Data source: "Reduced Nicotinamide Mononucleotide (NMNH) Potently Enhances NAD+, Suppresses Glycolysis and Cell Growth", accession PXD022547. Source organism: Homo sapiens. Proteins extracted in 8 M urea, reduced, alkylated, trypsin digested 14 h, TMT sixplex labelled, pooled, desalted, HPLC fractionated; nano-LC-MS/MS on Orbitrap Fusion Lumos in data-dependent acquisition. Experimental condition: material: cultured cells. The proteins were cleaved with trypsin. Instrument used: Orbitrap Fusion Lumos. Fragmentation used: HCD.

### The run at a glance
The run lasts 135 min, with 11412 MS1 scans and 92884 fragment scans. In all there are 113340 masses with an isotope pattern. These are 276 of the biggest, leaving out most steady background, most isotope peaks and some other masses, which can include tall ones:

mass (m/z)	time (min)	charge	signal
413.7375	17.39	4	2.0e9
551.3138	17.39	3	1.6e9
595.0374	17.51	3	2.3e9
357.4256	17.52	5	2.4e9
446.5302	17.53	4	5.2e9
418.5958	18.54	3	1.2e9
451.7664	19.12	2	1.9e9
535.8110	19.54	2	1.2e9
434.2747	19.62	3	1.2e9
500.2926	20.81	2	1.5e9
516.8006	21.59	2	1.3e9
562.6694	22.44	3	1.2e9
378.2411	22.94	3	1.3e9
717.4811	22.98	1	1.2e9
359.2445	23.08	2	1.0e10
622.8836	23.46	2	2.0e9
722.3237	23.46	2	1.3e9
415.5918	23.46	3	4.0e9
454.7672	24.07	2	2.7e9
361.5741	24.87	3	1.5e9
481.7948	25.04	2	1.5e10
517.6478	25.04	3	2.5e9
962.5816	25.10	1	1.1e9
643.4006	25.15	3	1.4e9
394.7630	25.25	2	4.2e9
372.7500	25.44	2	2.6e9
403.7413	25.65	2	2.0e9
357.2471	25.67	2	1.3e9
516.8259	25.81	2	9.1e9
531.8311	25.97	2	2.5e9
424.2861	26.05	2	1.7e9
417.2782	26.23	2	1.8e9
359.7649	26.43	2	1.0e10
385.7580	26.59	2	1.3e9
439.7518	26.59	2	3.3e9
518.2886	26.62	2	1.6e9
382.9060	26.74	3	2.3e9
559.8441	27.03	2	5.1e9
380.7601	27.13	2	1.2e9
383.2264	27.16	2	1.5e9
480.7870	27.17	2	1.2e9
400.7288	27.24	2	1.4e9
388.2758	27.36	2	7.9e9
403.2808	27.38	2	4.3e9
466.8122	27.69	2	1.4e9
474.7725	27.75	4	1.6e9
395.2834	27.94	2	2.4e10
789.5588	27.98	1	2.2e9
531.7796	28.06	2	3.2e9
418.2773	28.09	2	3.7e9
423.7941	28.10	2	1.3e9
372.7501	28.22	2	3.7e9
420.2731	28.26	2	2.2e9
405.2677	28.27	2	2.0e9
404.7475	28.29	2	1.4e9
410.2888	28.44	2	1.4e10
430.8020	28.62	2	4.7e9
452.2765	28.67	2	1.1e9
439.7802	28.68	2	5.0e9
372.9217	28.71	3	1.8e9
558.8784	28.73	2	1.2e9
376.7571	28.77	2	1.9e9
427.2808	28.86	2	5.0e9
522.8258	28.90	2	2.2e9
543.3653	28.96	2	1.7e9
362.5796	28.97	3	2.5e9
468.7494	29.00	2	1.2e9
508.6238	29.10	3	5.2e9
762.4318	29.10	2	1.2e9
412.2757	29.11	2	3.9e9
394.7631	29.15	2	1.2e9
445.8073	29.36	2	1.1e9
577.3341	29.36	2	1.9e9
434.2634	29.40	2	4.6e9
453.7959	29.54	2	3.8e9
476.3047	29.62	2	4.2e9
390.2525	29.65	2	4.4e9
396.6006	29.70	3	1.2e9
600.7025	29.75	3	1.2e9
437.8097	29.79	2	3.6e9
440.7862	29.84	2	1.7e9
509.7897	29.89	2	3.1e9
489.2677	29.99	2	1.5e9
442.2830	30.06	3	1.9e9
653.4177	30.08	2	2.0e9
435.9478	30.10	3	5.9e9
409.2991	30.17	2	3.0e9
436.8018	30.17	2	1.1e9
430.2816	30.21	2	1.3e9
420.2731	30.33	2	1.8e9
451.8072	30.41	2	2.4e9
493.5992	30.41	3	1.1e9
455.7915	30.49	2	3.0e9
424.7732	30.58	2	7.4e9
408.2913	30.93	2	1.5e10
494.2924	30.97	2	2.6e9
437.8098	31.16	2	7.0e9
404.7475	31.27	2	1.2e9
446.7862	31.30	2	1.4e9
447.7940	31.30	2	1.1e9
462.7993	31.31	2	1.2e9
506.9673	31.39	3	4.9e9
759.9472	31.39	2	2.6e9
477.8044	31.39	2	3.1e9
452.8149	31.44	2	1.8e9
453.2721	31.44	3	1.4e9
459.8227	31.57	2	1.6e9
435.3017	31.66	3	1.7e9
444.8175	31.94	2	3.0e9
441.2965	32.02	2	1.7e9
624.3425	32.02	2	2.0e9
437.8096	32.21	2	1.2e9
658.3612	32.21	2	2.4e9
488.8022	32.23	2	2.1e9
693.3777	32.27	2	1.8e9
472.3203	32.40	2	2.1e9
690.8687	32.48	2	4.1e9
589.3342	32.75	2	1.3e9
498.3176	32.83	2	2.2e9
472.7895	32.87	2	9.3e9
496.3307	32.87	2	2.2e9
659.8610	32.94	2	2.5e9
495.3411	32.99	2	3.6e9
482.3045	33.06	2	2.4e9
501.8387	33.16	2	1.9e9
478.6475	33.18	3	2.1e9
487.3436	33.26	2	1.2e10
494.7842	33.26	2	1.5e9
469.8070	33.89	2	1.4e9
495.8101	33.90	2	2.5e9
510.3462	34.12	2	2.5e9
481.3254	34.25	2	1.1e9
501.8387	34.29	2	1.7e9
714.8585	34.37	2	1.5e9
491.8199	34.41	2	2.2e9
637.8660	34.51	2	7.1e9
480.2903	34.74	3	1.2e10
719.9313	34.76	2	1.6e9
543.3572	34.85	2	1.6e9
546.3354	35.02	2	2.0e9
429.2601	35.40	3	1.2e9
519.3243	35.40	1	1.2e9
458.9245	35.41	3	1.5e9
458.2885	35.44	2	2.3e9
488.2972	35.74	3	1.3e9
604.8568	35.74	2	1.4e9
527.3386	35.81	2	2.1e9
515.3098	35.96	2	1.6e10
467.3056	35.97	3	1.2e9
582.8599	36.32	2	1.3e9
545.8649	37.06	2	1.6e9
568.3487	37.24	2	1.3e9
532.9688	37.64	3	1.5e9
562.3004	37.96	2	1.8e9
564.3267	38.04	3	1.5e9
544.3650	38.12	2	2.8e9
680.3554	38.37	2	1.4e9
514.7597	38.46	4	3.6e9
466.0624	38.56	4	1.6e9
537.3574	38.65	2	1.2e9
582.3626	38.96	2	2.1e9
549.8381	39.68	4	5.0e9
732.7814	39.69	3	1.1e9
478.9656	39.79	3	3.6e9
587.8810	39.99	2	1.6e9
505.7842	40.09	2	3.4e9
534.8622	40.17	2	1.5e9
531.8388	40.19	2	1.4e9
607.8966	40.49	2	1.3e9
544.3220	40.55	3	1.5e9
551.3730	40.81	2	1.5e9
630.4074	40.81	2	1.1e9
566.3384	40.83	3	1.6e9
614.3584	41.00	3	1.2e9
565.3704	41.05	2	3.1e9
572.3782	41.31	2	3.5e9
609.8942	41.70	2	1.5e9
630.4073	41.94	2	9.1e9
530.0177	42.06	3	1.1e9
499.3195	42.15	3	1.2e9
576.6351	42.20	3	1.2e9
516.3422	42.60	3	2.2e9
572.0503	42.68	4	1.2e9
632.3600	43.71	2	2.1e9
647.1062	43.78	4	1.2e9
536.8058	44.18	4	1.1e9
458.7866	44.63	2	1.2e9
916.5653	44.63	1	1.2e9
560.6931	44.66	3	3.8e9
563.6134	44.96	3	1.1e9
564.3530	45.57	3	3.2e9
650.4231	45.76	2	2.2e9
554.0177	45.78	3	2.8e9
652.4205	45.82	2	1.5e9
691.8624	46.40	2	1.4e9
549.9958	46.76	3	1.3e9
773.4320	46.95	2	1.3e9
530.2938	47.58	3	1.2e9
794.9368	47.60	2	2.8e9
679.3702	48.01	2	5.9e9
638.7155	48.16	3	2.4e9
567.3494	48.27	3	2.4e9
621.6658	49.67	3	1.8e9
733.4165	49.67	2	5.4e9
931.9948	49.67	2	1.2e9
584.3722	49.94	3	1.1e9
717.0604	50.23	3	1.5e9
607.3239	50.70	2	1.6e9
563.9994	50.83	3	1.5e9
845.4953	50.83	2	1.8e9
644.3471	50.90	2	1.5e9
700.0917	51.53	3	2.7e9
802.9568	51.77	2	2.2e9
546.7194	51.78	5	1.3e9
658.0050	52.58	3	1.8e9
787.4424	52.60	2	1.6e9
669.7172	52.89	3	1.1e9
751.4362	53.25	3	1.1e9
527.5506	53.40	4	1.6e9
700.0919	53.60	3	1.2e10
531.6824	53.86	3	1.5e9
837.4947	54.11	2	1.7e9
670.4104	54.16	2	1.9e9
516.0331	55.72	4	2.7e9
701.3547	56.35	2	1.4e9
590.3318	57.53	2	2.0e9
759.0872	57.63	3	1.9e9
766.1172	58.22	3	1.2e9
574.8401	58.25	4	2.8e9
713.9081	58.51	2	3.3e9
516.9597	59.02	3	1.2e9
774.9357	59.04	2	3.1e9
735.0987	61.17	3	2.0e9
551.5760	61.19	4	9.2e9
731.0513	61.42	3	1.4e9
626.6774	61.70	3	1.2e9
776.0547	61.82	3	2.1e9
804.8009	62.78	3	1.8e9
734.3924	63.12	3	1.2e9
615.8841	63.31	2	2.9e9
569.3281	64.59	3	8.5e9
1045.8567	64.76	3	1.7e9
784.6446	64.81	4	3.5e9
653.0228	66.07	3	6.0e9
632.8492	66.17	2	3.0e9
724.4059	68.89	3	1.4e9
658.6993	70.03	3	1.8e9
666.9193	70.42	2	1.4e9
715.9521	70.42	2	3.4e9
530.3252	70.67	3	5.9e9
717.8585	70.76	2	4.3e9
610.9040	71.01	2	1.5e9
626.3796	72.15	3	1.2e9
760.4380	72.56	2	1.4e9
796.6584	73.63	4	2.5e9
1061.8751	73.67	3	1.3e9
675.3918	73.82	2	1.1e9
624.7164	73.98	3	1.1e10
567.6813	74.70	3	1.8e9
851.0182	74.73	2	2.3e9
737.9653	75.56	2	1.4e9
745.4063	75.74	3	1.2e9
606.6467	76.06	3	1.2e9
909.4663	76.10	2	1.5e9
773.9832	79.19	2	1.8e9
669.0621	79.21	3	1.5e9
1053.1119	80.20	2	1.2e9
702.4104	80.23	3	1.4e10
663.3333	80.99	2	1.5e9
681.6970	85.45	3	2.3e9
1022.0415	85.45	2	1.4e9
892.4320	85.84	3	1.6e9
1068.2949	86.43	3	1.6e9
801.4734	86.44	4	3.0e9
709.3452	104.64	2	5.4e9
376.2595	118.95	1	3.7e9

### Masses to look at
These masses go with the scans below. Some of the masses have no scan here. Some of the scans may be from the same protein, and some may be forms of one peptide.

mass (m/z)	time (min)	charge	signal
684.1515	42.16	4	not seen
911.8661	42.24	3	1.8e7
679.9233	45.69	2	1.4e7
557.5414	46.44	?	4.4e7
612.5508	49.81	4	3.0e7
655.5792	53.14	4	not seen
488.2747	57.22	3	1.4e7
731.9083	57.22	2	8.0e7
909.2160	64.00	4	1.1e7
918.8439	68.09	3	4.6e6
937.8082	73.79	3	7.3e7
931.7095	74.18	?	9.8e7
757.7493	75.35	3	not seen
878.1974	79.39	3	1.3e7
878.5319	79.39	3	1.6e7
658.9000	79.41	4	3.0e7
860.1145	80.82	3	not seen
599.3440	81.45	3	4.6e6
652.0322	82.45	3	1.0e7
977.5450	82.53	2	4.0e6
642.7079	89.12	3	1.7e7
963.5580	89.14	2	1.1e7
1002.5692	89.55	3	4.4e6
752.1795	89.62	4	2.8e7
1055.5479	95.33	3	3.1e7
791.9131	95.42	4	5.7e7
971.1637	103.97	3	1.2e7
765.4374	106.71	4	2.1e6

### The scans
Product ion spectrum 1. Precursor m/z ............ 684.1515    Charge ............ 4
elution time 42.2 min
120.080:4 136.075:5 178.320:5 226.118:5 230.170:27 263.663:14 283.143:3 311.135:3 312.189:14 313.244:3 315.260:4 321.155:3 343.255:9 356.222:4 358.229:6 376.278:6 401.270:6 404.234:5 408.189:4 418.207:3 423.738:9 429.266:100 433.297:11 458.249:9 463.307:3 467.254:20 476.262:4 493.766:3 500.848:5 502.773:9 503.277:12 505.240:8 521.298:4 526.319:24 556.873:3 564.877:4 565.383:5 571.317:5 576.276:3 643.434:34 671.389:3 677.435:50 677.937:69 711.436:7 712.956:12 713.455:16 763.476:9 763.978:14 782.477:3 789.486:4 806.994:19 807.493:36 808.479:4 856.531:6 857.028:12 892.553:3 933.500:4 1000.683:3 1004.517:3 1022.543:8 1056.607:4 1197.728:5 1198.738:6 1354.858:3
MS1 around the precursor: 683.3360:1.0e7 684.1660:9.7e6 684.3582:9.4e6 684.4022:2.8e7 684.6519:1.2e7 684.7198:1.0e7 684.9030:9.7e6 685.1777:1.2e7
Assigned peaks:
376.278  y1 +K[+229.1629]
433.297  y2 +G
643.434  y4 +PI
1000.683  y5 +K[+229.1629]
500.848  y5²⁺
564.877  y6²⁺ +Q
677.435  y8²⁺ +PQ
712.956  y9²⁺ +A
763.476  y10²⁺ +T
806.994  y11²⁺ +S
856.531  y12²⁺ +V
358.229  b2 +[+229.1629]-AG
429.266  b3 +A
526.319  b4 +P
1022.543  b10
933.500  b9-H2O
401.270  a3
226.118  internal PQ
711.436  internal PQQK[+229.1629]
230.170  whole tag
565.383  y6²⁺ 13C
677.937  y8²⁺ 13C
713.455  y9²⁺ 13C
763.978  y10²⁺ 13C
807.493  y11²⁺ 13C
857.028  y12²⁺ 13C
ID: [+229.1629]-AGAPPPSGSAVSTAPQQK[+229.1629]PIGK[+229.1629], near certain
From: SRSF protein kinase 2 (SRPK2, P78362)

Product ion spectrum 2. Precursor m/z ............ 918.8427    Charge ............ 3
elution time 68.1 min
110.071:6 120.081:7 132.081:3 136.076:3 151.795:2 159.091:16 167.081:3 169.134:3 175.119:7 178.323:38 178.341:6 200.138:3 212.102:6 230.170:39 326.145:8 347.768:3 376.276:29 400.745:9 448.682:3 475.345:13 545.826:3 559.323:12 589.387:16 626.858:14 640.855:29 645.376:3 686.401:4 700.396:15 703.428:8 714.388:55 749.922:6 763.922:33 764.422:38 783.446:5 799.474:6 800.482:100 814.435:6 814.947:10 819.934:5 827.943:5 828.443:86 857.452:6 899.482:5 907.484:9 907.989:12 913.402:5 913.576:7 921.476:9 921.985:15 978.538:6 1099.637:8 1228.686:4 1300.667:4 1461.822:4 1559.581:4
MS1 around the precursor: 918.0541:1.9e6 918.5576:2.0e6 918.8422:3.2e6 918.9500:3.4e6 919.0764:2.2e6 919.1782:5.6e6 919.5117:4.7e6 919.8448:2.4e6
Assigned peaks:
376.276  y1 +K[+229.1629]
475.345  y2 +V
589.387  y3 +N
703.428  y4 +N
800.482  y5 +P
400.745  y5²⁺
913.576  y6 +I
1099.637  y7 +W
1228.686  y8 +E
559.323  b6²⁺
640.855  b7²⁺ +Y
714.388  b8²⁺ +F
763.922  b9²⁺ +V
828.443  b10²⁺ +E
921.476  b11²⁺ +W
686.401  y4-NH3
819.934  b10-NH3²⁺
212.102  internal PN
326.145  internal PNN
120.081  imm. F
136.076  imm. Y
159.091  imm. W
230.170  whole tag
764.422  b9²⁺ 13C
921.985  b11²⁺ 13C
ID: [+229.1629]-QNK[+229.1629]NSSYFVEWIPNNVK[+229.1629], near certain
From: Tubulin beta chain (TUBB, P07437) (or a close relative)

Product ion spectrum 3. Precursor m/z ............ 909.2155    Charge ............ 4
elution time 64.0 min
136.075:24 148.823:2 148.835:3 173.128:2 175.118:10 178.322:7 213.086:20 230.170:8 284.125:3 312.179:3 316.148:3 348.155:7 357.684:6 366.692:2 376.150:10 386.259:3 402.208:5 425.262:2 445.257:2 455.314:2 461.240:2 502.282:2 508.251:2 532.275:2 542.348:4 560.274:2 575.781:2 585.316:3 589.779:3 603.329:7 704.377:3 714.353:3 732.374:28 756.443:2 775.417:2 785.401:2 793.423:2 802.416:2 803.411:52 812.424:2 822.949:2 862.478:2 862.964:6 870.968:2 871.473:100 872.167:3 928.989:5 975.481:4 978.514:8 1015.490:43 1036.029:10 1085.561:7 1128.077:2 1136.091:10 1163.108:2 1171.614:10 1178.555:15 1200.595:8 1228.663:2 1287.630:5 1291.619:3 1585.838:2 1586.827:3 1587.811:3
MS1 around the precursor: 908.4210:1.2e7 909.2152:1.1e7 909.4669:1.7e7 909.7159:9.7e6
Assigned peaks:
175.118  y1 +R
312.179  y2 +H
425.262  y3 +I
812.424  y6 +C[+57.0215]QV
975.481  y7 +Y
1200.595  y9 +PQ
1287.630  y10 +S
822.949  y11²⁺ +K[+229.1629]
871.473  y12²⁺ +P
928.989  y13²⁺ +D
978.514  y14²⁺ +V
1036.029  y15²⁺ +D
1085.561  y16²⁺ +V
1136.091  y17²⁺ +T
1171.614  y18²⁺ +A
445.257  b2 +[+229.1629]-NT
502.282  b3 +G
603.329  b4 +T
732.374  b5 +E
803.411  b6 +A
1015.490  b8 +PD
1178.555  b9 +Y
1291.619  b10 +L
862.478  y12-H2O²⁺
862.964  y12-NH3²⁺
1163.108  y18-NH3²⁺
585.316  b4-H2O
714.353  b5-H2O
785.401  b6-H2O
704.377  a5
775.417  a6
213.086  internal PD
284.125  internal APD
316.148  internal TVD
376.150  internal PDY
542.348  internal PK[+229.1629]S
560.274  internal PDYLA
136.075  imm. Y
230.170  whole tag
ID: [+229.1629]-NTGTEAPDYLATVDVDPK[+229.1629]SPQYC[+57.0215]QVIHR via the M+1 peak, near certain
From: Methanethiol oxidase (SELENBP1, Q13228)

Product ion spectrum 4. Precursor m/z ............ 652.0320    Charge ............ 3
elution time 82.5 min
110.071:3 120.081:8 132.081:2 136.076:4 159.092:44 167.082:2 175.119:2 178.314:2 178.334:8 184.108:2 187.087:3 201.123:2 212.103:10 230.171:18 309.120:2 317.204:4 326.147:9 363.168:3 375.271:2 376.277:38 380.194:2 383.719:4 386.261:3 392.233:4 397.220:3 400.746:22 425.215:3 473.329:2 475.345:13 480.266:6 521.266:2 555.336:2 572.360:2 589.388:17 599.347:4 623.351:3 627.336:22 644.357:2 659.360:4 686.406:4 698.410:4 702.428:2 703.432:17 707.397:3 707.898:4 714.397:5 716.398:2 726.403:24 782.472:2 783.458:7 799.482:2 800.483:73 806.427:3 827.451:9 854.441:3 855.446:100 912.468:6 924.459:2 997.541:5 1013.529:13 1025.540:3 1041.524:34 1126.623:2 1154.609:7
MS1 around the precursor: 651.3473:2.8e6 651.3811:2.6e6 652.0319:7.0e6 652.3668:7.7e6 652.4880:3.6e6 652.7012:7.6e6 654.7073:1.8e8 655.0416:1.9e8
Against scan 2, this peptide measures about 800.43 Da lighter. Recurring here: that scan's y1, y2, y3, y4, y5 and y5²⁺.
Assigned peaks:
376.277  y1 +K[+229.1629]
475.345  y2 +V
589.388  y3 +N
703.432  y4 +N
800.483  y5 +P
400.746  y5²⁺
317.204  b1 +[+229.1629]-S
480.266  b2 +Y
627.336  b3 +F
726.403  b4 +V
855.446  b5 +E
1041.524  b6 +W
1154.609  b7 +I
572.360  y3-NH3
686.406  y4-NH3
783.458  y5-NH3
392.233  y5-NH3²⁺
698.410  a4
827.451  a5
1013.529  a6
1126.623  a7
184.108  internal PN-CO
212.103  internal PN
326.147  internal PNN
425.215  internal PNNV
120.081  imm. F
136.076  imm. Y
159.092  imm. W
230.171  whole tag
ID: [+229.1629]-SYFVEWIPNNVK[+229.1629], near certain
From: Tubulin beta chain (TUBB, P07437) (or a close relative)

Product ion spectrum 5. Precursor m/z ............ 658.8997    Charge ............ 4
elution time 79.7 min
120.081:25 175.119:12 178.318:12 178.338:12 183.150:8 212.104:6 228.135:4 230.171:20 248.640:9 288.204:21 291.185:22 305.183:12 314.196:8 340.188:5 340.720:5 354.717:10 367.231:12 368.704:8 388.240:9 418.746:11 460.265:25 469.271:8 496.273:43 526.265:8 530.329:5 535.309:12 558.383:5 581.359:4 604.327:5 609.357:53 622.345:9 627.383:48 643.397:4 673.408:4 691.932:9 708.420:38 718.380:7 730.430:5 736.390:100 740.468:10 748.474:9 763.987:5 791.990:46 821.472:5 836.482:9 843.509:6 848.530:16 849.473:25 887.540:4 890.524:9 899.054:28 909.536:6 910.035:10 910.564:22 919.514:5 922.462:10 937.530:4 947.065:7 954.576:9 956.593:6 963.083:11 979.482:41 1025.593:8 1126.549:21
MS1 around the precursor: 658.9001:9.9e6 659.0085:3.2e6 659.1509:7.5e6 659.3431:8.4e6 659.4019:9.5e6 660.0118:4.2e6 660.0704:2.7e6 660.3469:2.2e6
Assigned peaks:
175.119  y1 +R
288.204  y2 +I
530.329  y4 +LE
627.383  y5 +P
314.196  y5²⁺
740.468  y6 +I
910.564  y8 +GL
1025.593  y9 +D
691.932  y10²⁺ +K[+229.1629]
748.474  y11²⁺ +L
791.990  y12²⁺ +S
848.530  y13²⁺ +L
899.054  y14²⁺ +T
963.083  y15²⁺ +Q
367.231  b1 +[+229.1629]-H
496.273  b2 +E
248.640  b2²⁺
609.357  b3 +I
305.183  b3²⁺
708.420  b4 +V
354.717  b4²⁺
836.482  b5 +Q
418.746  b5²⁺
937.530  b6 +T
469.271  b6²⁺
890.524  b12²⁺
947.065  b13²⁺ +L
954.576  y15-NH3²⁺
919.514  b6-H2O
460.265  b6-H2O²⁺
581.359  a3
909.536  a6
228.135  internal VQ
340.188  internal PLE
558.383  internal SLK[+229.1629]
643.397  internal LK[+229.1629]DG
673.408  internal SLK[+229.1629]D
230.171  whole tag
ID: [+229.1629]-HEIVQTLSLK[+229.1629]DGLIPLEIR, near certain
From: Methanethiol oxidase (SELENBP1, Q13228)

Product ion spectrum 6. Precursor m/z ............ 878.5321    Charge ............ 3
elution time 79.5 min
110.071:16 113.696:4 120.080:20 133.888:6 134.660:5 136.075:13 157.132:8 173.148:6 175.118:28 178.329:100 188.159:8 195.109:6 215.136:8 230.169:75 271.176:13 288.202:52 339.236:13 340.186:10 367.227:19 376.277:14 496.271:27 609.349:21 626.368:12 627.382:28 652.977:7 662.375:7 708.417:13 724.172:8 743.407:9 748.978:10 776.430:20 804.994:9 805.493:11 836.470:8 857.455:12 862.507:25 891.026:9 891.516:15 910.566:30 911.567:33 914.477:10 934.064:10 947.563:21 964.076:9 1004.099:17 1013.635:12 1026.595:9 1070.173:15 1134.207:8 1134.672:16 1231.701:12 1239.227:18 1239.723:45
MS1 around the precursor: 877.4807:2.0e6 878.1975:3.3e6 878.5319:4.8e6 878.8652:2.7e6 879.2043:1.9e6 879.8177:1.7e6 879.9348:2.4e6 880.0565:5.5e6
Assigned peaks:
175.118  y1 +R
288.202  y2 +I
627.382  y5 +PLE
910.566  y8 +GLI
367.227  b1 +[+229.1629]-H
496.271  b2 +E
609.349  b3 +I
708.417  b4 +V
836.470  b5 +Q
271.176  y2-NH3
1004.099  y16-NH3²⁺
339.236  a1
340.186  internal PLE
110.071  imm. H
230.169  whole tag
911.567  y8 13C
ID: [+229.1629]-HEIVQTLSLK[+229.1629]DGLIPLEIR via the M+1 peak, near certain
From: Methanethiol oxidase (SELENBP1, Q13228)

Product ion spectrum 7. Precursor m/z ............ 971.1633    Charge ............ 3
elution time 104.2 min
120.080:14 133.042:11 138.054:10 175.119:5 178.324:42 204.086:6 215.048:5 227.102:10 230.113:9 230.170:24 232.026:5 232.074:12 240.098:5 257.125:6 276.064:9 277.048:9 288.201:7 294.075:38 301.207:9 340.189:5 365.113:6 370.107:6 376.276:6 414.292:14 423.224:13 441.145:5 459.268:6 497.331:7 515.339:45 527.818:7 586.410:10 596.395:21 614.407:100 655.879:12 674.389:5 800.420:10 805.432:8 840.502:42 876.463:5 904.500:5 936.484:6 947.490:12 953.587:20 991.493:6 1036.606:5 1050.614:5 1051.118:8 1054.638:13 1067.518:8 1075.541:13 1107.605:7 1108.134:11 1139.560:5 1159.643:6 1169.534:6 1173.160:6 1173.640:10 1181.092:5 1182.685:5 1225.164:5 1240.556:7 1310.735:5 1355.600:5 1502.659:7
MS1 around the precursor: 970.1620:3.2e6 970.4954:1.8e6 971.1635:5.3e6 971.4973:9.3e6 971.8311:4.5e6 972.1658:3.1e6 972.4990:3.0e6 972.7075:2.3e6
Assigned peaks:
294.075  y2 +C[+57.0215]D
365.113  y3 +A
1169.534  y8
1240.556  y9 +A
1355.600  y10 +D
1502.659  y11 +F
301.207  b1 +[+229.1629]-A
414.292  b2 +L
515.339  b3 +T
614.407  b4 +V
840.502  b6 +PE
953.587  b7 +L
1054.638  b8 +T
1182.685  b9 +Q
1310.735  b10 +Q
1050.614  b15²⁺
1173.160  b17²⁺ +NM
276.064  y2-H2O
497.331  b3-H2O
596.395  b4-H2O
1036.606  b8-H2O
586.410  a4
227.102  internal PE
230.113  internal TQ
232.074  internal AC[+57.0215]
257.125  internal QQ
340.189  internal PEL
674.389  internal AK[+229.1629]NM
120.080  imm. F
133.042  imm. C(cam)
230.170  whole tag
1051.118  b15²⁺ 13C
ID: [+229.1629]-ALTVPELTQQVFDAK[+229.1629]NMMAAC[+57.0215]D, near certain
From: Tubulin beta chain (TUBB, P07437)

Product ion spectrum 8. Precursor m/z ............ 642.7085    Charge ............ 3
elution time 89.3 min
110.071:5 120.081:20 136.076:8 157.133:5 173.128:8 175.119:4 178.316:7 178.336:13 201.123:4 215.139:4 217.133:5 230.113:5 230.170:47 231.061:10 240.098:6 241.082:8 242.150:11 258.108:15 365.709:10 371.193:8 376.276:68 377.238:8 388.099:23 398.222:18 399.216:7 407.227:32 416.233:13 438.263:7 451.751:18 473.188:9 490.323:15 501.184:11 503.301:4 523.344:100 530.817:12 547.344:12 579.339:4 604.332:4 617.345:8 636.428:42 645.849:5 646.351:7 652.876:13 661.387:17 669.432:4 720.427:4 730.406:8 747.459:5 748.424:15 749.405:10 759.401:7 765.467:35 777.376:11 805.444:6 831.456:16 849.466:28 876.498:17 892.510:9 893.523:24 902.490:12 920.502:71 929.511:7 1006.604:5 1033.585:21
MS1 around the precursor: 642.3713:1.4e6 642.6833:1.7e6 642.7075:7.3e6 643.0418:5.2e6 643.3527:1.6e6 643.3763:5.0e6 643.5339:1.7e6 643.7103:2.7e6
Assigned peaks:
376.276  y1 +K[+229.1629]
523.344  y2 +F
636.428  y3 +L
765.467  y4 +E
893.523  y5 +Q
1006.604  y6 +I
377.238  b1 +[+229.1629]-F
490.323  b2 +I
547.344  b3 +G
661.387  b4 +N
748.424  b5 +S
849.466  b6 +T
920.502  b7 +A
1033.585  b8 +I
747.459  y4-H2O
876.498  y5-NH3
438.263  y5-H2O²⁺
530.817  y7-NH3²⁺
730.406  b5-H2O
831.456  b6-H2O
902.490  b7-H2O
720.427  a5
892.510  a7
230.113  internal QE-CO
240.098  internal QE-H2O
242.150  internal IQ
258.108  internal QE
371.193  internal IQE
120.081  imm. F
230.170  whole tag
ID: [+229.1629]-FIGNSTAIQELFK[+229.1629], near certain
From: Tubulin beta chain (TUBB, P07437) (or a close relative)

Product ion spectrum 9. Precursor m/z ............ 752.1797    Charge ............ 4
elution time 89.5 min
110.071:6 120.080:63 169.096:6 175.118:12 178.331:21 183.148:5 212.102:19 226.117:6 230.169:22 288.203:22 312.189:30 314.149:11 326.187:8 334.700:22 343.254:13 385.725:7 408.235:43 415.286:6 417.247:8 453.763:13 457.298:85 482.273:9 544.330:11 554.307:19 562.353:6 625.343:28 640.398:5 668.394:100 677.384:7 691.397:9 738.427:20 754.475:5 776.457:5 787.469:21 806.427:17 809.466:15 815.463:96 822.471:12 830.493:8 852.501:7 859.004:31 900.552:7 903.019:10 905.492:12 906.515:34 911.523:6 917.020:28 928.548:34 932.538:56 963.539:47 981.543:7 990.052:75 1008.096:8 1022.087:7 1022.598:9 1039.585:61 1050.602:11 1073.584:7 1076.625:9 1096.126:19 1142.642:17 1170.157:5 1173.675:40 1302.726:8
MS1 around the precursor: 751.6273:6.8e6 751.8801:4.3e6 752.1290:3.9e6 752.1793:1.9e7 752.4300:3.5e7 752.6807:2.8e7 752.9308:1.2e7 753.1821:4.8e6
Assigned peaks:
175.118  y1 +R
288.203  y2 +L
417.247  y3 +E
554.307  y4 +H
625.343  y5 +A
738.427  y6 +L
809.466  y7 +A
906.515  y8 +P
453.763  y8²⁺
963.539  y9 +G
482.273  y9²⁺
1076.625  y10 +L
1173.675  y11 +P
1302.726  y12 +E
830.493  y13²⁺ +K[+229.1629]
859.004  y14²⁺ +G
932.538  y15²⁺ +F
990.052  y16²⁺ +D
1039.585  y17²⁺ +V
1096.126  y18²⁺ +L
343.254  b1 +[+229.1629]-L
457.298  b2 +N
668.394  b4 +PN
815.463  b5 +F
928.548  b6 +L
1142.642  b8 +VD
852.501  b11²⁺ +FGK[+229.1629]
917.020  b12²⁺ +E
1022.087  b14²⁺ +PL
1050.602  b15²⁺ +G
981.543  y16-NH3²⁺
911.523  b6-NH3
640.398  a4
787.469  a5
900.552  a6
169.096  internal PA
212.102  internal NP
226.117  internal GPA
415.286  internal GK[+229.1629]
544.330  internal GK[+229.1629]E
562.353  internal FGK[+229.1629]
677.384  internal DFGK[+229.1629]
691.397  internal FGK[+229.1629]E
110.071  imm. H
120.080  imm. F
230.169  whole tag
ID: [+229.1629]-LNPNFLVDFGK[+229.1629]EPLGPALAHELR, near certain
From: Methanethiol oxidase (SELENBP1, Q13228)

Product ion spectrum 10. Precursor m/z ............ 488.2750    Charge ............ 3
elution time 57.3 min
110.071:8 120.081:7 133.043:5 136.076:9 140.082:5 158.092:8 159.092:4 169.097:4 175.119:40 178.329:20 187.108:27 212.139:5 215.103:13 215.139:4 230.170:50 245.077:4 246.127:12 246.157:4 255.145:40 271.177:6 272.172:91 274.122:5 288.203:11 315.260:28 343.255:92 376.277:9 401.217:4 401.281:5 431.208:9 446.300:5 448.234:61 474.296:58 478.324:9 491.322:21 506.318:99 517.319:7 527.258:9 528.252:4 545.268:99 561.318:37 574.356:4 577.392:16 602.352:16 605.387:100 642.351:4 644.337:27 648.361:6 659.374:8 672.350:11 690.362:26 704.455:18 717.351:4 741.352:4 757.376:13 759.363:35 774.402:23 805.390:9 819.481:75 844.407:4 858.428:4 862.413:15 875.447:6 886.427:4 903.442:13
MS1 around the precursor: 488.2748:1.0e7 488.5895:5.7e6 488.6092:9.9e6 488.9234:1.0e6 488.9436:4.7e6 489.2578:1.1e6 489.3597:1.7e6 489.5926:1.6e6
Assigned peaks:
175.119  y1 +R
272.172  y2 +P
401.217  y3 +E
545.268  y5 +GS
644.337  y6 +V
759.363  y7 +D
858.428  y8 +V
343.255  b1 +[+229.1629]-I
506.318  b2 +Y
605.387  b3 +V
704.455  b4 +V
819.481  b5 +D
158.092  y1-NH3
255.145  y2-NH3
527.258  y5-H2O
741.352  y7-H2O
315.260  a1
478.324  a2
577.392  a3
187.108  internal VD-CO
215.103  internal VD
136.076  imm. Y
230.170  whole tag
ID: [+229.1629]-IYVVDVGSEPR, near certain
From: Methanethiol oxidase (SELENBP1, Q13228)

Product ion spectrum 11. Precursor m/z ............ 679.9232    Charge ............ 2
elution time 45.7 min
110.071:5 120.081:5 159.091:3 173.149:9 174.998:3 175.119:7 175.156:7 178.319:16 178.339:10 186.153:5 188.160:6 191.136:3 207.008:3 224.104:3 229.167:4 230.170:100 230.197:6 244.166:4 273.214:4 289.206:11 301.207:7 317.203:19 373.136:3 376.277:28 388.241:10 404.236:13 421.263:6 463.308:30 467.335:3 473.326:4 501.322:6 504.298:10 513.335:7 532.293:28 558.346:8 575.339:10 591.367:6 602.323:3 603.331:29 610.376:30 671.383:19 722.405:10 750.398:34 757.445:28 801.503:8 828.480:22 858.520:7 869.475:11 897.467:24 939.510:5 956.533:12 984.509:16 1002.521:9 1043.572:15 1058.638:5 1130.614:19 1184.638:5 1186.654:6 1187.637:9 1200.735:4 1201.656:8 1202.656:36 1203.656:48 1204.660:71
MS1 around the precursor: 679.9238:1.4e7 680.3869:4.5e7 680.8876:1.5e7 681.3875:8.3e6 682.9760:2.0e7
Assigned peaks:
376.277  y1 +K[+229.1629]
463.308  y2 +S
591.367  y3 +Q
801.503  y5 +PL
858.520  y6 +G
1058.638  y8 +SL
301.207  b1 +[+229.1629]-A
388.241  b2 +S
501.322  b3 +L
558.346  b4 +G
273.214  a1
473.326  a3
230.170  whole tag
ID: [+229.1629]-ASLGPLQSK[+229.1629], very likely
From: Zinc finger protein 280C (ZNF280C, Q8ND82)
Apparently also in the isolation window: [+229.1629]-SSQAFFSK[+229.1629]/2 at m/z 680.39, with b2 404.236, b3 532.293, b4 603.331, y3 610.376, b5 750.398, y4 757.445, y5 828.480, b6 897.467, y7 1043.572

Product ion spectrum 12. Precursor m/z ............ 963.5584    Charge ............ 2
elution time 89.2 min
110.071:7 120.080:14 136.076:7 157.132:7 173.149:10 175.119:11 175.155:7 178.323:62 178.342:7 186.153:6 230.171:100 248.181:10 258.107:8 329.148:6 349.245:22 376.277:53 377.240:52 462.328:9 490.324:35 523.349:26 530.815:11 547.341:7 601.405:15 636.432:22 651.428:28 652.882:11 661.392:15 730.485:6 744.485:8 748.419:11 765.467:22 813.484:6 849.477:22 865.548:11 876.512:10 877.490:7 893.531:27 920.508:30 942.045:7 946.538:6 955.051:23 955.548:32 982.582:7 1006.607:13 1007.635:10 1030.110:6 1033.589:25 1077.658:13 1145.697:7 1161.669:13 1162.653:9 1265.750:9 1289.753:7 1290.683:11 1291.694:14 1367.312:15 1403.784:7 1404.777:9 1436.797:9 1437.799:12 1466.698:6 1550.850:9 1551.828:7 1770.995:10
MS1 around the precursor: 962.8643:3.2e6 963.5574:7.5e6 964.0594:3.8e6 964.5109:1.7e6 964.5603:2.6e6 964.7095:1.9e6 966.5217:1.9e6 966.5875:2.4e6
The same neutral mass as scan 8, at another charge and at about the same time. The peaks in common include that scan's b7, b8, y1, y2, y3, y4, y5 and y6.
Assigned peaks:
376.277  y1 +K[+229.1629]
523.349  y2 +F
636.432  y3 +L
765.467  y4 +E
893.531  y5 +Q
1006.607  y6 +I
1077.658  y7 +A
1265.750  y9 +ST
1436.797  y11 +GN
377.240  b1 +[+229.1629]-F
490.324  b2 +I
547.341  b3 +G
661.392  b4 +N
748.419  b5 +S
849.477  b6 +T
920.508  b7 +A
1033.589  b8 +I
1161.669  b9 +Q
1290.683  b10 +E
1403.784  b11 +L
1550.850  b12 +F
876.512  y5-NH3
530.815  y7-NH3²⁺
349.245  a1
462.328  a2
955.051  precursor-NH3²⁺
258.107  internal QE
120.080  imm. F
230.171  whole tag
955.548  precursor-NH3²⁺ 13C
1291.694  b10 13C
1404.777  b11 13C
1437.799  y11 13C
ID: [+229.1629]-FIGNSTAIQELFK[+229.1629], near certain
From: Tubulin beta chain (TUBB, P07437) (or a close relative)

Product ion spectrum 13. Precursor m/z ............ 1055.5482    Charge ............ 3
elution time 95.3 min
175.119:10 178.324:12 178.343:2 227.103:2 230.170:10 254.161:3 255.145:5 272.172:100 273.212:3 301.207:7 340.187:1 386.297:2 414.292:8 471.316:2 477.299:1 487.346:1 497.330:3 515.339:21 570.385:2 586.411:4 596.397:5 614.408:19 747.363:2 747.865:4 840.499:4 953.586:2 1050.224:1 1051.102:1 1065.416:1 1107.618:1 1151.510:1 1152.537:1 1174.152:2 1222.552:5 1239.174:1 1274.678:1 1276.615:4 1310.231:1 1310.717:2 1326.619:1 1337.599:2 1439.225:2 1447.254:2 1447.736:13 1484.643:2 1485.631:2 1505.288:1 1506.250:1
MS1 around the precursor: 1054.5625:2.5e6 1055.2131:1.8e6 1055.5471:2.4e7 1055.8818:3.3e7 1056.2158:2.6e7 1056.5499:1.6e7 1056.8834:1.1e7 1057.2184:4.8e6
Compared with scan 7, the neutral mass is about 253.15 Da heavier. Recurring here: that scan's b1, b2, b3, b4, b6 and b7.
Assigned peaks:
175.119  y1 +R
272.172  y2 +P
1065.416  y9
747.363  y11²⁺ +AK[+229.1629]
301.207  b1 +[+229.1629]-A
414.292  b2 +L
515.339  b3 +T
614.408  b4 +V
840.499  b6 +PE
953.586  b7 +L
1107.618  b16²⁺
254.161  y2-H2O
255.145  y2-NH3
497.330  b3-H2O
596.397  b4-H2O
273.212  a1
386.297  a2
487.346  a3
586.411  a4
227.103  internal PE
340.187  internal PEL
230.170  whole tag
747.865  y11²⁺ 13C
ID: [+229.1629]-ALTVPELTQQVFDAK[+229.1629]NMMAAC[+57.0215]DPR, very likely
From: Tubulin beta chain (TUBB, P07437)

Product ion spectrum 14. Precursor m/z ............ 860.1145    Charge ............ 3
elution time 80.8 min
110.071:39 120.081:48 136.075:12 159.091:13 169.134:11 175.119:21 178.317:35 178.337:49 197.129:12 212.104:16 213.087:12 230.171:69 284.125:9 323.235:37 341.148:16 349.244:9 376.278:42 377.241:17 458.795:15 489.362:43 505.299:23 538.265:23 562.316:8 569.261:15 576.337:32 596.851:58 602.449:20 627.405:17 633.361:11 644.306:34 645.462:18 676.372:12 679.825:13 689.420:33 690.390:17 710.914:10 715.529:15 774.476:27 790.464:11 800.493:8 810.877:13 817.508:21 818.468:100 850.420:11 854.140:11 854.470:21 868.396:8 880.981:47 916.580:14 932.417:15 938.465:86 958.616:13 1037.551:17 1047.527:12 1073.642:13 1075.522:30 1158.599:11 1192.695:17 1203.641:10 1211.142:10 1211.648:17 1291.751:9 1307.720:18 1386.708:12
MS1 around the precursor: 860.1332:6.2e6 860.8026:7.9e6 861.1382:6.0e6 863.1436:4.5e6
Assigned peaks:
376.278  y1 +K[+229.1629]
489.362  y2 +L
602.449  y3 +I
715.529  y4 +L
958.616  y6 +NE
1073.642  y7 +D
1291.751  y9 +AF
562.316  b3 +[+229.1629]-GQF
676.372  b4 +N
938.465  b6 +FD
1075.522  b7 +H
538.265  b7²⁺
644.306  b9²⁺ +PD
679.825  b10²⁺ +A
810.877  b12²⁺ +FD
932.417  b14²⁺ +NE
1047.527  a7
284.125  internal PDA
110.071  imm. H
120.081  imm. F
230.171  whole tag
ID: [+229.1629]-GQFNFDHPDAFDNELILK[+229.1629], near certain
From: Uridine-cytidine kinase 2 (UCK2, Q9BZX2)
Apparently also in the isolation window: [+229.1629]-FQALEPNELDFEVGDK[+229.1629]IR/3 at m/z 860.13, with y1 175.119, b2 505.299, b3 576.337, y3 645.462, b4 689.420, b5 818.468, y6 916.580, b8 1158.599, y8 1192.695, y9 1307.720

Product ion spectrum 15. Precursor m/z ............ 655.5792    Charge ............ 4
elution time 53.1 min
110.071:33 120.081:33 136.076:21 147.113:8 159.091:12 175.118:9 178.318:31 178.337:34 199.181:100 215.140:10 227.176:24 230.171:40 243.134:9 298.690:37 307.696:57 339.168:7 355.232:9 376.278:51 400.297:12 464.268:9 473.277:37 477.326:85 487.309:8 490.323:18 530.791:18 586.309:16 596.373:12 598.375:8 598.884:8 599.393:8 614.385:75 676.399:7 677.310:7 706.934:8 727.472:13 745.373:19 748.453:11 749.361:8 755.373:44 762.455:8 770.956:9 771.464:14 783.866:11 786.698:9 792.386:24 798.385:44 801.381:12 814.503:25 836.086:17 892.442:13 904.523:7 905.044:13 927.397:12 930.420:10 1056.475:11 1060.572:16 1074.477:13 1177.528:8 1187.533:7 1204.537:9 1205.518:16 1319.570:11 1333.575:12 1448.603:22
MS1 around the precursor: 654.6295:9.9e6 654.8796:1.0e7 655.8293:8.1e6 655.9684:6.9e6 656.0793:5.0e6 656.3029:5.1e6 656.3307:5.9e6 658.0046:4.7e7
Assigned peaks: no assignments
ID: unknown

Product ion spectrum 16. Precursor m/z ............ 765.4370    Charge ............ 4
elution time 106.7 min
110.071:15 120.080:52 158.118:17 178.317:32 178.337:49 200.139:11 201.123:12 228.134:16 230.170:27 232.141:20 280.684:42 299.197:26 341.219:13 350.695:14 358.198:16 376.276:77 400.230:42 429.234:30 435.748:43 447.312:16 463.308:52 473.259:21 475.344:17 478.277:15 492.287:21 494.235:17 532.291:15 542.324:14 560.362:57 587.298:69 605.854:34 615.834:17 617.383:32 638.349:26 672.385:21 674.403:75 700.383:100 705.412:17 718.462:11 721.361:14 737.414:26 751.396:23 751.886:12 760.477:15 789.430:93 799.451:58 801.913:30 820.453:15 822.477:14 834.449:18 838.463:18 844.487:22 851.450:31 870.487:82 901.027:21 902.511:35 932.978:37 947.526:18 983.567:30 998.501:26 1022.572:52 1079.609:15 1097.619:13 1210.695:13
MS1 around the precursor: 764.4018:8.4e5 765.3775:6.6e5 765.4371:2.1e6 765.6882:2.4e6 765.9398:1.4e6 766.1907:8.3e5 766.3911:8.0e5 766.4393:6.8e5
Assigned peaks:
376.276  y1 +K[+229.1629]
463.308  y2 +S
560.362  y3 +P
280.684  y3²⁺
617.383  y4 +G
674.403  y5 +G
789.430  y6 +N[+0.9840]
902.511  y7 +L
473.259  b3 +[+229.1629]-GAD
587.298  b4 +N
700.383  b5 +L
799.451  b6 +V
870.487  b7 +A
983.567  b8 +I
1097.619  b9 +N
1210.695  b10 +L
844.487  b14²⁺
901.027  b15²⁺ +I
1022.572  b17²⁺ +QD
1079.609  b9-H2O
672.385  a5
200.139  internal NL-CO
228.134  internal NL
341.219  internal INL
478.277  internal IVQH
494.235  internal HIQD
110.071  imm. H
230.170  whole tag
ID: [+229.1629]-GADNLVAINLIVQHIQDILN[+0.9840]GGPSK[+229.1629], near certain
From: Uridine-cytidine kinase 2 (UCK2, Q9BZX2)

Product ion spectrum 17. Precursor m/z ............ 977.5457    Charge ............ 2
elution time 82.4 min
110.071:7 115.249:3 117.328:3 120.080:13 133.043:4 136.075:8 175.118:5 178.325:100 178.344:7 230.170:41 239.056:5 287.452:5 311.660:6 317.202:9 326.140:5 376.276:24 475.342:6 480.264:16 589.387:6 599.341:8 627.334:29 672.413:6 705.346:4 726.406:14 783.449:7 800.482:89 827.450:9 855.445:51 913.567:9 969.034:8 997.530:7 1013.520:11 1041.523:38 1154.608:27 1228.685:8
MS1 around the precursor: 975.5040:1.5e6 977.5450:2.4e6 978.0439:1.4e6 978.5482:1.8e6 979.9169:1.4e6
Same neutral mass as scan 4, at another charge and at about the same time. Recurring here: that scan's b4, b5, b6, b7, y1, y2, y3 and y5.
Assigned peaks:
376.276  y1 +K[+229.1629]
475.342  y2 +V
589.387  y3 +N
800.482  y5 +PN
913.567  y6 +I
1228.685  y8 +EW
317.202  b1 +[+229.1629]-S
480.264  b2 +Y
627.334  b3 +F
726.406  b4 +V
855.445  b5 +E
1041.523  b6 +W
1154.608  b7 +I
783.449  y5-NH3
599.341  a3
827.450  a5
969.034  precursor-NH3²⁺
120.080  imm. F
136.075  imm. Y
230.170  whole tag
ID: [+229.1629]-SYFVEWIPNNVK[+229.1629], near certain
From: Tubulin beta chain (TUBB, P07437) (or a close relative)

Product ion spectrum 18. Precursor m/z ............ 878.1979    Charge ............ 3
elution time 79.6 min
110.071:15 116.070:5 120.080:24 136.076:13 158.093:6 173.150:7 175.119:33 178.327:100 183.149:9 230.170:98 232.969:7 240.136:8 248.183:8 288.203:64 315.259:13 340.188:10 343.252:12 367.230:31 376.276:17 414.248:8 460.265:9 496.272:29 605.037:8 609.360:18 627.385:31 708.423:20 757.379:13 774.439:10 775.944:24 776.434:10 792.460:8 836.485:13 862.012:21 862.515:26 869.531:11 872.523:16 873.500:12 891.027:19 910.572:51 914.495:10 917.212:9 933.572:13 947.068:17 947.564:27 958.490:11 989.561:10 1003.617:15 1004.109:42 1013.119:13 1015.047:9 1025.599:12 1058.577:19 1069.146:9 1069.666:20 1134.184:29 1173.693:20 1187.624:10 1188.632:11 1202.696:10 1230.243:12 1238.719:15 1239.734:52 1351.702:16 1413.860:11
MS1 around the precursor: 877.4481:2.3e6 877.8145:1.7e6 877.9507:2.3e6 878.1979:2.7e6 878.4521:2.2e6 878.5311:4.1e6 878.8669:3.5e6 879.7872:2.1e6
Same neutral mass as scan 5, in a different charge state and at about the same time. The peaks in common include that scan's b4, b5, b13²⁺, y1, y2, y5, y8 and y9.
Assigned peaks:
175.119  y1 +R
288.203  y2 +I
627.385  y5 +PLE
910.572  y8 +GLI
1025.599  y9 +D
367.230  b1 +[+229.1629]-H
496.272  b2 +E
609.360  b3 +I
708.423  b4 +V
836.485  b5 +Q
862.012  b11²⁺
947.068  b13²⁺ +GL
1003.617  b14²⁺ +I
158.093  y1-NH3
1004.109  y16-NH3²⁺
460.265  b6-H2O²⁺
872.523  precursor-NH3³⁺
340.188  internal PLE
110.071  imm. H
230.170  whole tag
862.515  b11²⁺ 13C
947.564  b13²⁺ 13C
ID: [+229.1629]-HEIVQTLSLK[+229.1629]DGLIPLEIR, near certain
From: Methanethiol oxidase (SELENBP1, Q13228)

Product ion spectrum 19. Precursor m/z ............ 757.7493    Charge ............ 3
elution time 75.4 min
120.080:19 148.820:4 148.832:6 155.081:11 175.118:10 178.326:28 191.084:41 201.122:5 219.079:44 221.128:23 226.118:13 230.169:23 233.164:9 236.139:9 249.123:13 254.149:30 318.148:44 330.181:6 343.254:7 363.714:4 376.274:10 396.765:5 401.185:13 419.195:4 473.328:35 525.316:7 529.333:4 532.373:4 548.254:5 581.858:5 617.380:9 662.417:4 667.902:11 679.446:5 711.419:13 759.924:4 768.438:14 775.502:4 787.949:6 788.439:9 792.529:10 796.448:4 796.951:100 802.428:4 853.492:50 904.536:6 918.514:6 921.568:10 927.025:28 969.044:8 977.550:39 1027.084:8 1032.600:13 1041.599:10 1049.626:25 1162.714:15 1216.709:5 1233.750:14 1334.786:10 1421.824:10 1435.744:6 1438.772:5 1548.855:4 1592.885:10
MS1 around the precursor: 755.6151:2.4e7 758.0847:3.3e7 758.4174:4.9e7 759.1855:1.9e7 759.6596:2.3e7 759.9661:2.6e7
Assigned peaks:
175.118  y1 +R
532.373  y2 +K[+229.1629]
679.446  y3 +F
792.529  y4 +L
396.765  y4²⁺
921.568  y5 +E
1049.626  y6 +Q
525.316  y6²⁺
1162.714  y7 +I
581.858  y7²⁺
1233.750  y8 +A
617.380  y8²⁺
1334.786  y9 +T
667.902  y9²⁺
1421.824  y10 +S
711.419  y10²⁺
768.438  y11²⁺ +N
1592.885  y12 +G
796.951  y12²⁺
853.492  y13²⁺ +I
927.025  y14²⁺ +F
977.550  y15²⁺ +T
1027.084  y16²⁺ +V
219.079  b2 +M[+15.9949]A
318.148  b3 +V
419.195  b4 +T
662.417  y3-NH3
775.502  y4-NH3
904.536  y5-NH3
1032.600  y6-NH3
1216.709  y8-NH3
759.924  y11-NH3²⁺
787.949  y12-H2O²⁺
788.439  y12-NH3²⁺
918.514  y14-NH3²⁺
969.044  y15-NH3²⁺
155.081  b2-CH4SO
254.149  b3-CH4SO
401.185  b4-H2O
548.254  b5-H2O
191.084  a2
201.122  internal VT
221.128  internal TF-CO
249.123  internal TF
120.080  imm. F
230.169  whole tag
ID: M[+15.9949]AVTFIGNSTAIQELFK[+229.1629]R, near certain
From: Tubulin beta chain (TUBB, P07437)

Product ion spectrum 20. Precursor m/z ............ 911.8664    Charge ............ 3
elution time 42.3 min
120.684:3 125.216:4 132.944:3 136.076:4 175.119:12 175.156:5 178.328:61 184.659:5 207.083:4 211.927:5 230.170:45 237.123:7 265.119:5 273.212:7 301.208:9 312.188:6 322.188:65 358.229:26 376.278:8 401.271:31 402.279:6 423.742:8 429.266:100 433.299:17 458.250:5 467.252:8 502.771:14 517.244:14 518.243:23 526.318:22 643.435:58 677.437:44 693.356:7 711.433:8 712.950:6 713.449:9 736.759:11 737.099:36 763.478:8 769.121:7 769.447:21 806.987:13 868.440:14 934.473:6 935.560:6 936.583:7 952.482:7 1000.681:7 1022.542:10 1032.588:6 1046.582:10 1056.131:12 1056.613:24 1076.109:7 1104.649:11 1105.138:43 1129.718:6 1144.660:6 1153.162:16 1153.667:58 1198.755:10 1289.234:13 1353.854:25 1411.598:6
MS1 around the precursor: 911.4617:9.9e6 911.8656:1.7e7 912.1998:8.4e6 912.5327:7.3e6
The same neutral mass as scan 1, in a different charge state and at about the same time. Shared peaks include that scan's y1, y2, y4, y5, y8²⁺, y9²⁺, y10²⁺ and y11²⁺.
Assigned peaks:
376.278  y1 +K[+229.1629]
433.299  y2 +G
643.435  y4 +PI
1000.681  y5 +K[+229.1629]
1353.854  y8 +PQQ
677.437  y8²⁺
712.950  y9²⁺ +A
763.478  y10²⁺ +T
806.987  y11²⁺ +S
935.560  y14²⁺ +SAV
1056.131  y17²⁺ +PSG
1104.649  y18²⁺ +P
1153.162  y19²⁺ +P
301.208  b1 +[+229.1629]-A
358.229  b2 +G
429.266  b3 +A
526.318  b4 +P
1022.542  b10
1144.660  y19-NH3²⁺
273.212  a1
401.271  a3
711.433  internal PQQK[+229.1629]
230.170  whole tag
713.449  y9²⁺ 13C
ID: [+229.1629]-AGAPPPSGSAVSTAPQQK[+229.1629]PIGK[+229.1629], near certain
From: SRSF protein kinase 2 (SRPK2, P78362)

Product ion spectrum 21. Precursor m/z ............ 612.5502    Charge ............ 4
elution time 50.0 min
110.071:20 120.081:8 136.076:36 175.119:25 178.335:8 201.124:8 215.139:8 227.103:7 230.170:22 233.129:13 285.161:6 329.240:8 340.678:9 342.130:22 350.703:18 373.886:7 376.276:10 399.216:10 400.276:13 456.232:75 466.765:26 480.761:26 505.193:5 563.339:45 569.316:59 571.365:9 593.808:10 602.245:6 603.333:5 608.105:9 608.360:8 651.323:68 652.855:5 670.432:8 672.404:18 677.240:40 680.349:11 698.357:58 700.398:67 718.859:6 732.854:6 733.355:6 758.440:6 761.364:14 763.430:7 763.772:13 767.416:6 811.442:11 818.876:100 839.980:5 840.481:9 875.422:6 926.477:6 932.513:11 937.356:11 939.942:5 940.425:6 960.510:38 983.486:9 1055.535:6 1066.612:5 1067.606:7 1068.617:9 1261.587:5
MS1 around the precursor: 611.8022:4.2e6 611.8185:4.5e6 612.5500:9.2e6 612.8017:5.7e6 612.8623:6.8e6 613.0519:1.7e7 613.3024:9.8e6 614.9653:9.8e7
Assigned peaks:
175.119  y1 +R
456.232  y4 +GSH
569.316  y5 +I
285.161  y5²⁺
698.357  y6 +E
811.442  y7 +I
926.477  y8 +D
983.486  y9 +G
1261.587  y11 +DY
329.240  b1 +[+229.1629]-V
400.276  b2 +A
563.339  b3 +Y
700.398  b4 +H
350.703  b4²⁺
960.510  b6 +PY
480.761  b6²⁺
593.808  b8²⁺ +PE
651.323  b9²⁺ +D
732.854  b10²⁺ +Y
761.364  b11²⁺ +G
818.876  b12²⁺ +D
875.422  b13²⁺ +I
939.942  b14²⁺ +E
680.349  y6-H2O
340.678  y6-H2O²⁺
672.404  a4
227.103  internal PE
342.130  internal PED
505.193  internal YPED
602.245  internal PYPED
677.240  internal PEDYGD
110.071  imm. H
136.076  imm. Y
230.170  whole tag
733.355  b10²⁺ 13C
ID: [+229.1629]-VAYHPYPEDYGDIEIGSHR, near certain
From: Insulin receptor substrate 2 (IRS2, Q9Y4H2)

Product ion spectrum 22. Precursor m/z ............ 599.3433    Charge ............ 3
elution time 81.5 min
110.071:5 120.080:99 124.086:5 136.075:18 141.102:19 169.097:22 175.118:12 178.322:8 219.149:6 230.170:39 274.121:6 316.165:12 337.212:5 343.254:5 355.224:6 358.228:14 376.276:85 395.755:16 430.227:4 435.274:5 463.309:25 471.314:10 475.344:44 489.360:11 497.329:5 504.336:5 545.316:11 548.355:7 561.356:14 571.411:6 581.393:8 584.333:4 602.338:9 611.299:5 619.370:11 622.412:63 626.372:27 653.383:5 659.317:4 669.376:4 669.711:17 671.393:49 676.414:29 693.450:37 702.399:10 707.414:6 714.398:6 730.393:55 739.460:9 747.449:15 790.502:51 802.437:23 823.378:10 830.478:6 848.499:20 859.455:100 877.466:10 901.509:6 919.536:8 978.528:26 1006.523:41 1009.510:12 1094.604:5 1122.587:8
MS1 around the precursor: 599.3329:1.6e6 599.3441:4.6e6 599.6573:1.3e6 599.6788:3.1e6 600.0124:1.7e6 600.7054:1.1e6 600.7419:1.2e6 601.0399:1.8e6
Assigned peaks:
376.276  y1 +K[+229.1629]
475.344  y2 +V
622.412  y3 +F
693.450  y4 +A
790.502  y5 +P
395.755  y5²⁺
358.228  b1 +[+229.1629]-Q
471.314  b2 +I
671.393  b4 +EA
802.437  b5 +M
859.455  b6 +G
1006.523  b7 +F
653.383  b4-H2O
978.528  a7
141.102  internal PA-CO
169.097  internal PA
316.165  internal FPA
120.080  imm. F
230.170  whole tag
ID: [+229.1629]-QIEAMGFPAFVK[+229.1629], near certain
From: Copper-transporting ATPase 1 (ATP7A, Q04656)

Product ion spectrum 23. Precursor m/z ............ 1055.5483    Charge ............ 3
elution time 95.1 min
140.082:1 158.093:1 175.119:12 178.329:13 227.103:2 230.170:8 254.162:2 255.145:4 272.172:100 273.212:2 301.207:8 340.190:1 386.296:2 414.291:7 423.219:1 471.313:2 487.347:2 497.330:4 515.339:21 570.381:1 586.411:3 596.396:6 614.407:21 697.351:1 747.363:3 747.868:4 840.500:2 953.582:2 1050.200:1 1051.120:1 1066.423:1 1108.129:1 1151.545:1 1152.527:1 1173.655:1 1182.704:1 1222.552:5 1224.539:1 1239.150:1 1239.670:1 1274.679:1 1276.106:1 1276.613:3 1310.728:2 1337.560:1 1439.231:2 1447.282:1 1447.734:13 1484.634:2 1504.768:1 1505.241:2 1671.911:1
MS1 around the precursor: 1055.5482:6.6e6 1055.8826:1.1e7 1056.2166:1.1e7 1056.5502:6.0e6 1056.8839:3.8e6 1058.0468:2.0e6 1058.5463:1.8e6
Same precursor as scan 13 and at about the same time. The peaks in common include scan 13's b2, b3, b4, b6, b7, y1, y2 and y11²⁺.
Assigned peaks:
175.119  y1 +R
272.172  y2 +P
747.363  y11²⁺
1276.106  y20²⁺
301.207  b1 +[+229.1629]-A
414.291  b2 +L
515.339  b3 +T
614.407  b4 +V
840.500  b6 +PE
953.582  b7 +L
1182.704  b9 +TQ
1671.911  b13
158.093  y1-NH3
254.162  y2-H2O
255.145  y2-NH3
497.330  b3-H2O
596.396  b4-H2O
273.212  a1
386.296  a2
487.347  a3
586.411  a4
227.103  internal PE
697.351  internal PELTQQ
230.170  whole tag
747.868  y11²⁺ 13C
1276.613  y20²⁺ 13C
ID: [+229.1629]-ALTVPELTQQVFDAK[+229.1629]NMMAAC[+57.0215]DPR, very likely
From: Tubulin beta chain (TUBB, P07437)

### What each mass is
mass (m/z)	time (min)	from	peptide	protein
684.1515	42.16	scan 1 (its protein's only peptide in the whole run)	[+229.1629]-AGAPPPSGSAVSTAPQQK[+229.1629]PIGK[+229.1629]	SRPK2 (rests on one peptide)
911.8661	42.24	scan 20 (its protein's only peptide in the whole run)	[+229.1629]-AGAPPPSGSAVSTAPQQK[+229.1629]PIGK[+229.1629]	SRPK2 (rests on one peptide)
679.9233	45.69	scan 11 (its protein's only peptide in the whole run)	[+229.1629]-ASLGPLQSK[+229.1629]	ZNF280C (rests on one peptide)
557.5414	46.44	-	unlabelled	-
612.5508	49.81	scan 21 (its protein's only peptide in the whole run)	[+229.1629]-VAYHPYPEDYGDIEIGSHR	IRS2 (rests on one peptide)
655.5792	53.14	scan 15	unlabelled	-
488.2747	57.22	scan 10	[+229.1629]-IYVVDVGSEPR	SELENBP1
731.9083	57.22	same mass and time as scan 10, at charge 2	[+229.1629]-IYVVDVGSEPR	SELENBP1
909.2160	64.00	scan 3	[+229.1629]-NTGTEAPDYLATVDVDPK[+229.1629]SPQYC[+57.0215]QVIHR via the M+1 peak	SELENBP1
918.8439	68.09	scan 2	[+229.1629]-QNK[+229.1629]NSSYFVEWIPNNVK[+229.1629]	TUBB (or a close relative)
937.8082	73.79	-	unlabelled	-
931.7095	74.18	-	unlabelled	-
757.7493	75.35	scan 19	M[+15.9949]AVTFIGNSTAIQELFK[+229.1629]R	TUBB
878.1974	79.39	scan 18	[+229.1629]-HEIVQTLSLK[+229.1629]DGLIPLEIR	SELENBP1
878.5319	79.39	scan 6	[+229.1629]-HEIVQTLSLK[+229.1629]DGLIPLEIR via the M+1 peak	SELENBP1
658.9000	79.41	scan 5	[+229.1629]-HEIVQTLSLK[+229.1629]DGLIPLEIR	SELENBP1
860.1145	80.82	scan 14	[+229.1629]-GQFNFDHPDAFDNELILK[+229.1629]	UCK2
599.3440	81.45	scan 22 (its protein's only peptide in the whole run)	[+229.1629]-QIEAMGFPAFVK[+229.1629]	ATP7A (rests on one peptide)
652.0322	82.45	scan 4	[+229.1629]-SYFVEWIPNNVK[+229.1629]	TUBB (or a close relative)
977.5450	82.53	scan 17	[+229.1629]-SYFVEWIPNNVK[+229.1629]	TUBB (or a close relative)
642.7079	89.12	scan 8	[+229.1629]-FIGNSTAIQELFK[+229.1629]	TUBB (or a close relative)
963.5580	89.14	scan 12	[+229.1629]-FIGNSTAIQELFK[+229.1629]	TUBB (or a close relative)
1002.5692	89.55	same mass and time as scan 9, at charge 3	[+229.1629]-LNPNFLVDFGK[+229.1629]EPLGPALAHELR	SELENBP1
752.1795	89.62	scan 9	[+229.1629]-LNPNFLVDFGK[+229.1629]EPLGPALAHELR	SELENBP1
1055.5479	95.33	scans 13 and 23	[+229.1629]-ALTVPELTQQVFDAK[+229.1629]NMMAAC[+57.0215]DPR	TUBB
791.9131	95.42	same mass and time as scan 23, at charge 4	[+229.1629]-ALTVPELTQQVFDAK[+229.1629]NMMAAC[+57.0215]DPR	TUBB
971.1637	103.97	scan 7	[+229.1629]-ALTVPELTQQVFDAK[+229.1629]NMMAAC[+57.0215]D	TUBB
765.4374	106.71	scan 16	[+229.1629]-GADNLVAINLIVQHIQDILN[+0.9840]GGPSK[+229.1629]	UCK2

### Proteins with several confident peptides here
- Scans 2, 4, 7, 8, 12, 13, 17, 19 and 23: 6 peptides of Tubulin beta chain (TUBB, P07437). These scans cover residues 283-306, 334-350 and 363-380 of its 444 residues. 3 of the peptides could also come from a close relative.
- Scans 3, 5, 6, 9, 10 and 18: 4 peptides of Methanethiol oxidase (SELENBP1, Q13228). These scans cover residues 35-62, 104-114, 236-254 and 438-460 of its 472 residues.
- Scans 14 and 16: 2 peptides of Uridine-cytidine kinase 2 (UCK2, Q9BZX2). These scans cover residues 79-96 and 211-235 of its 261 residues.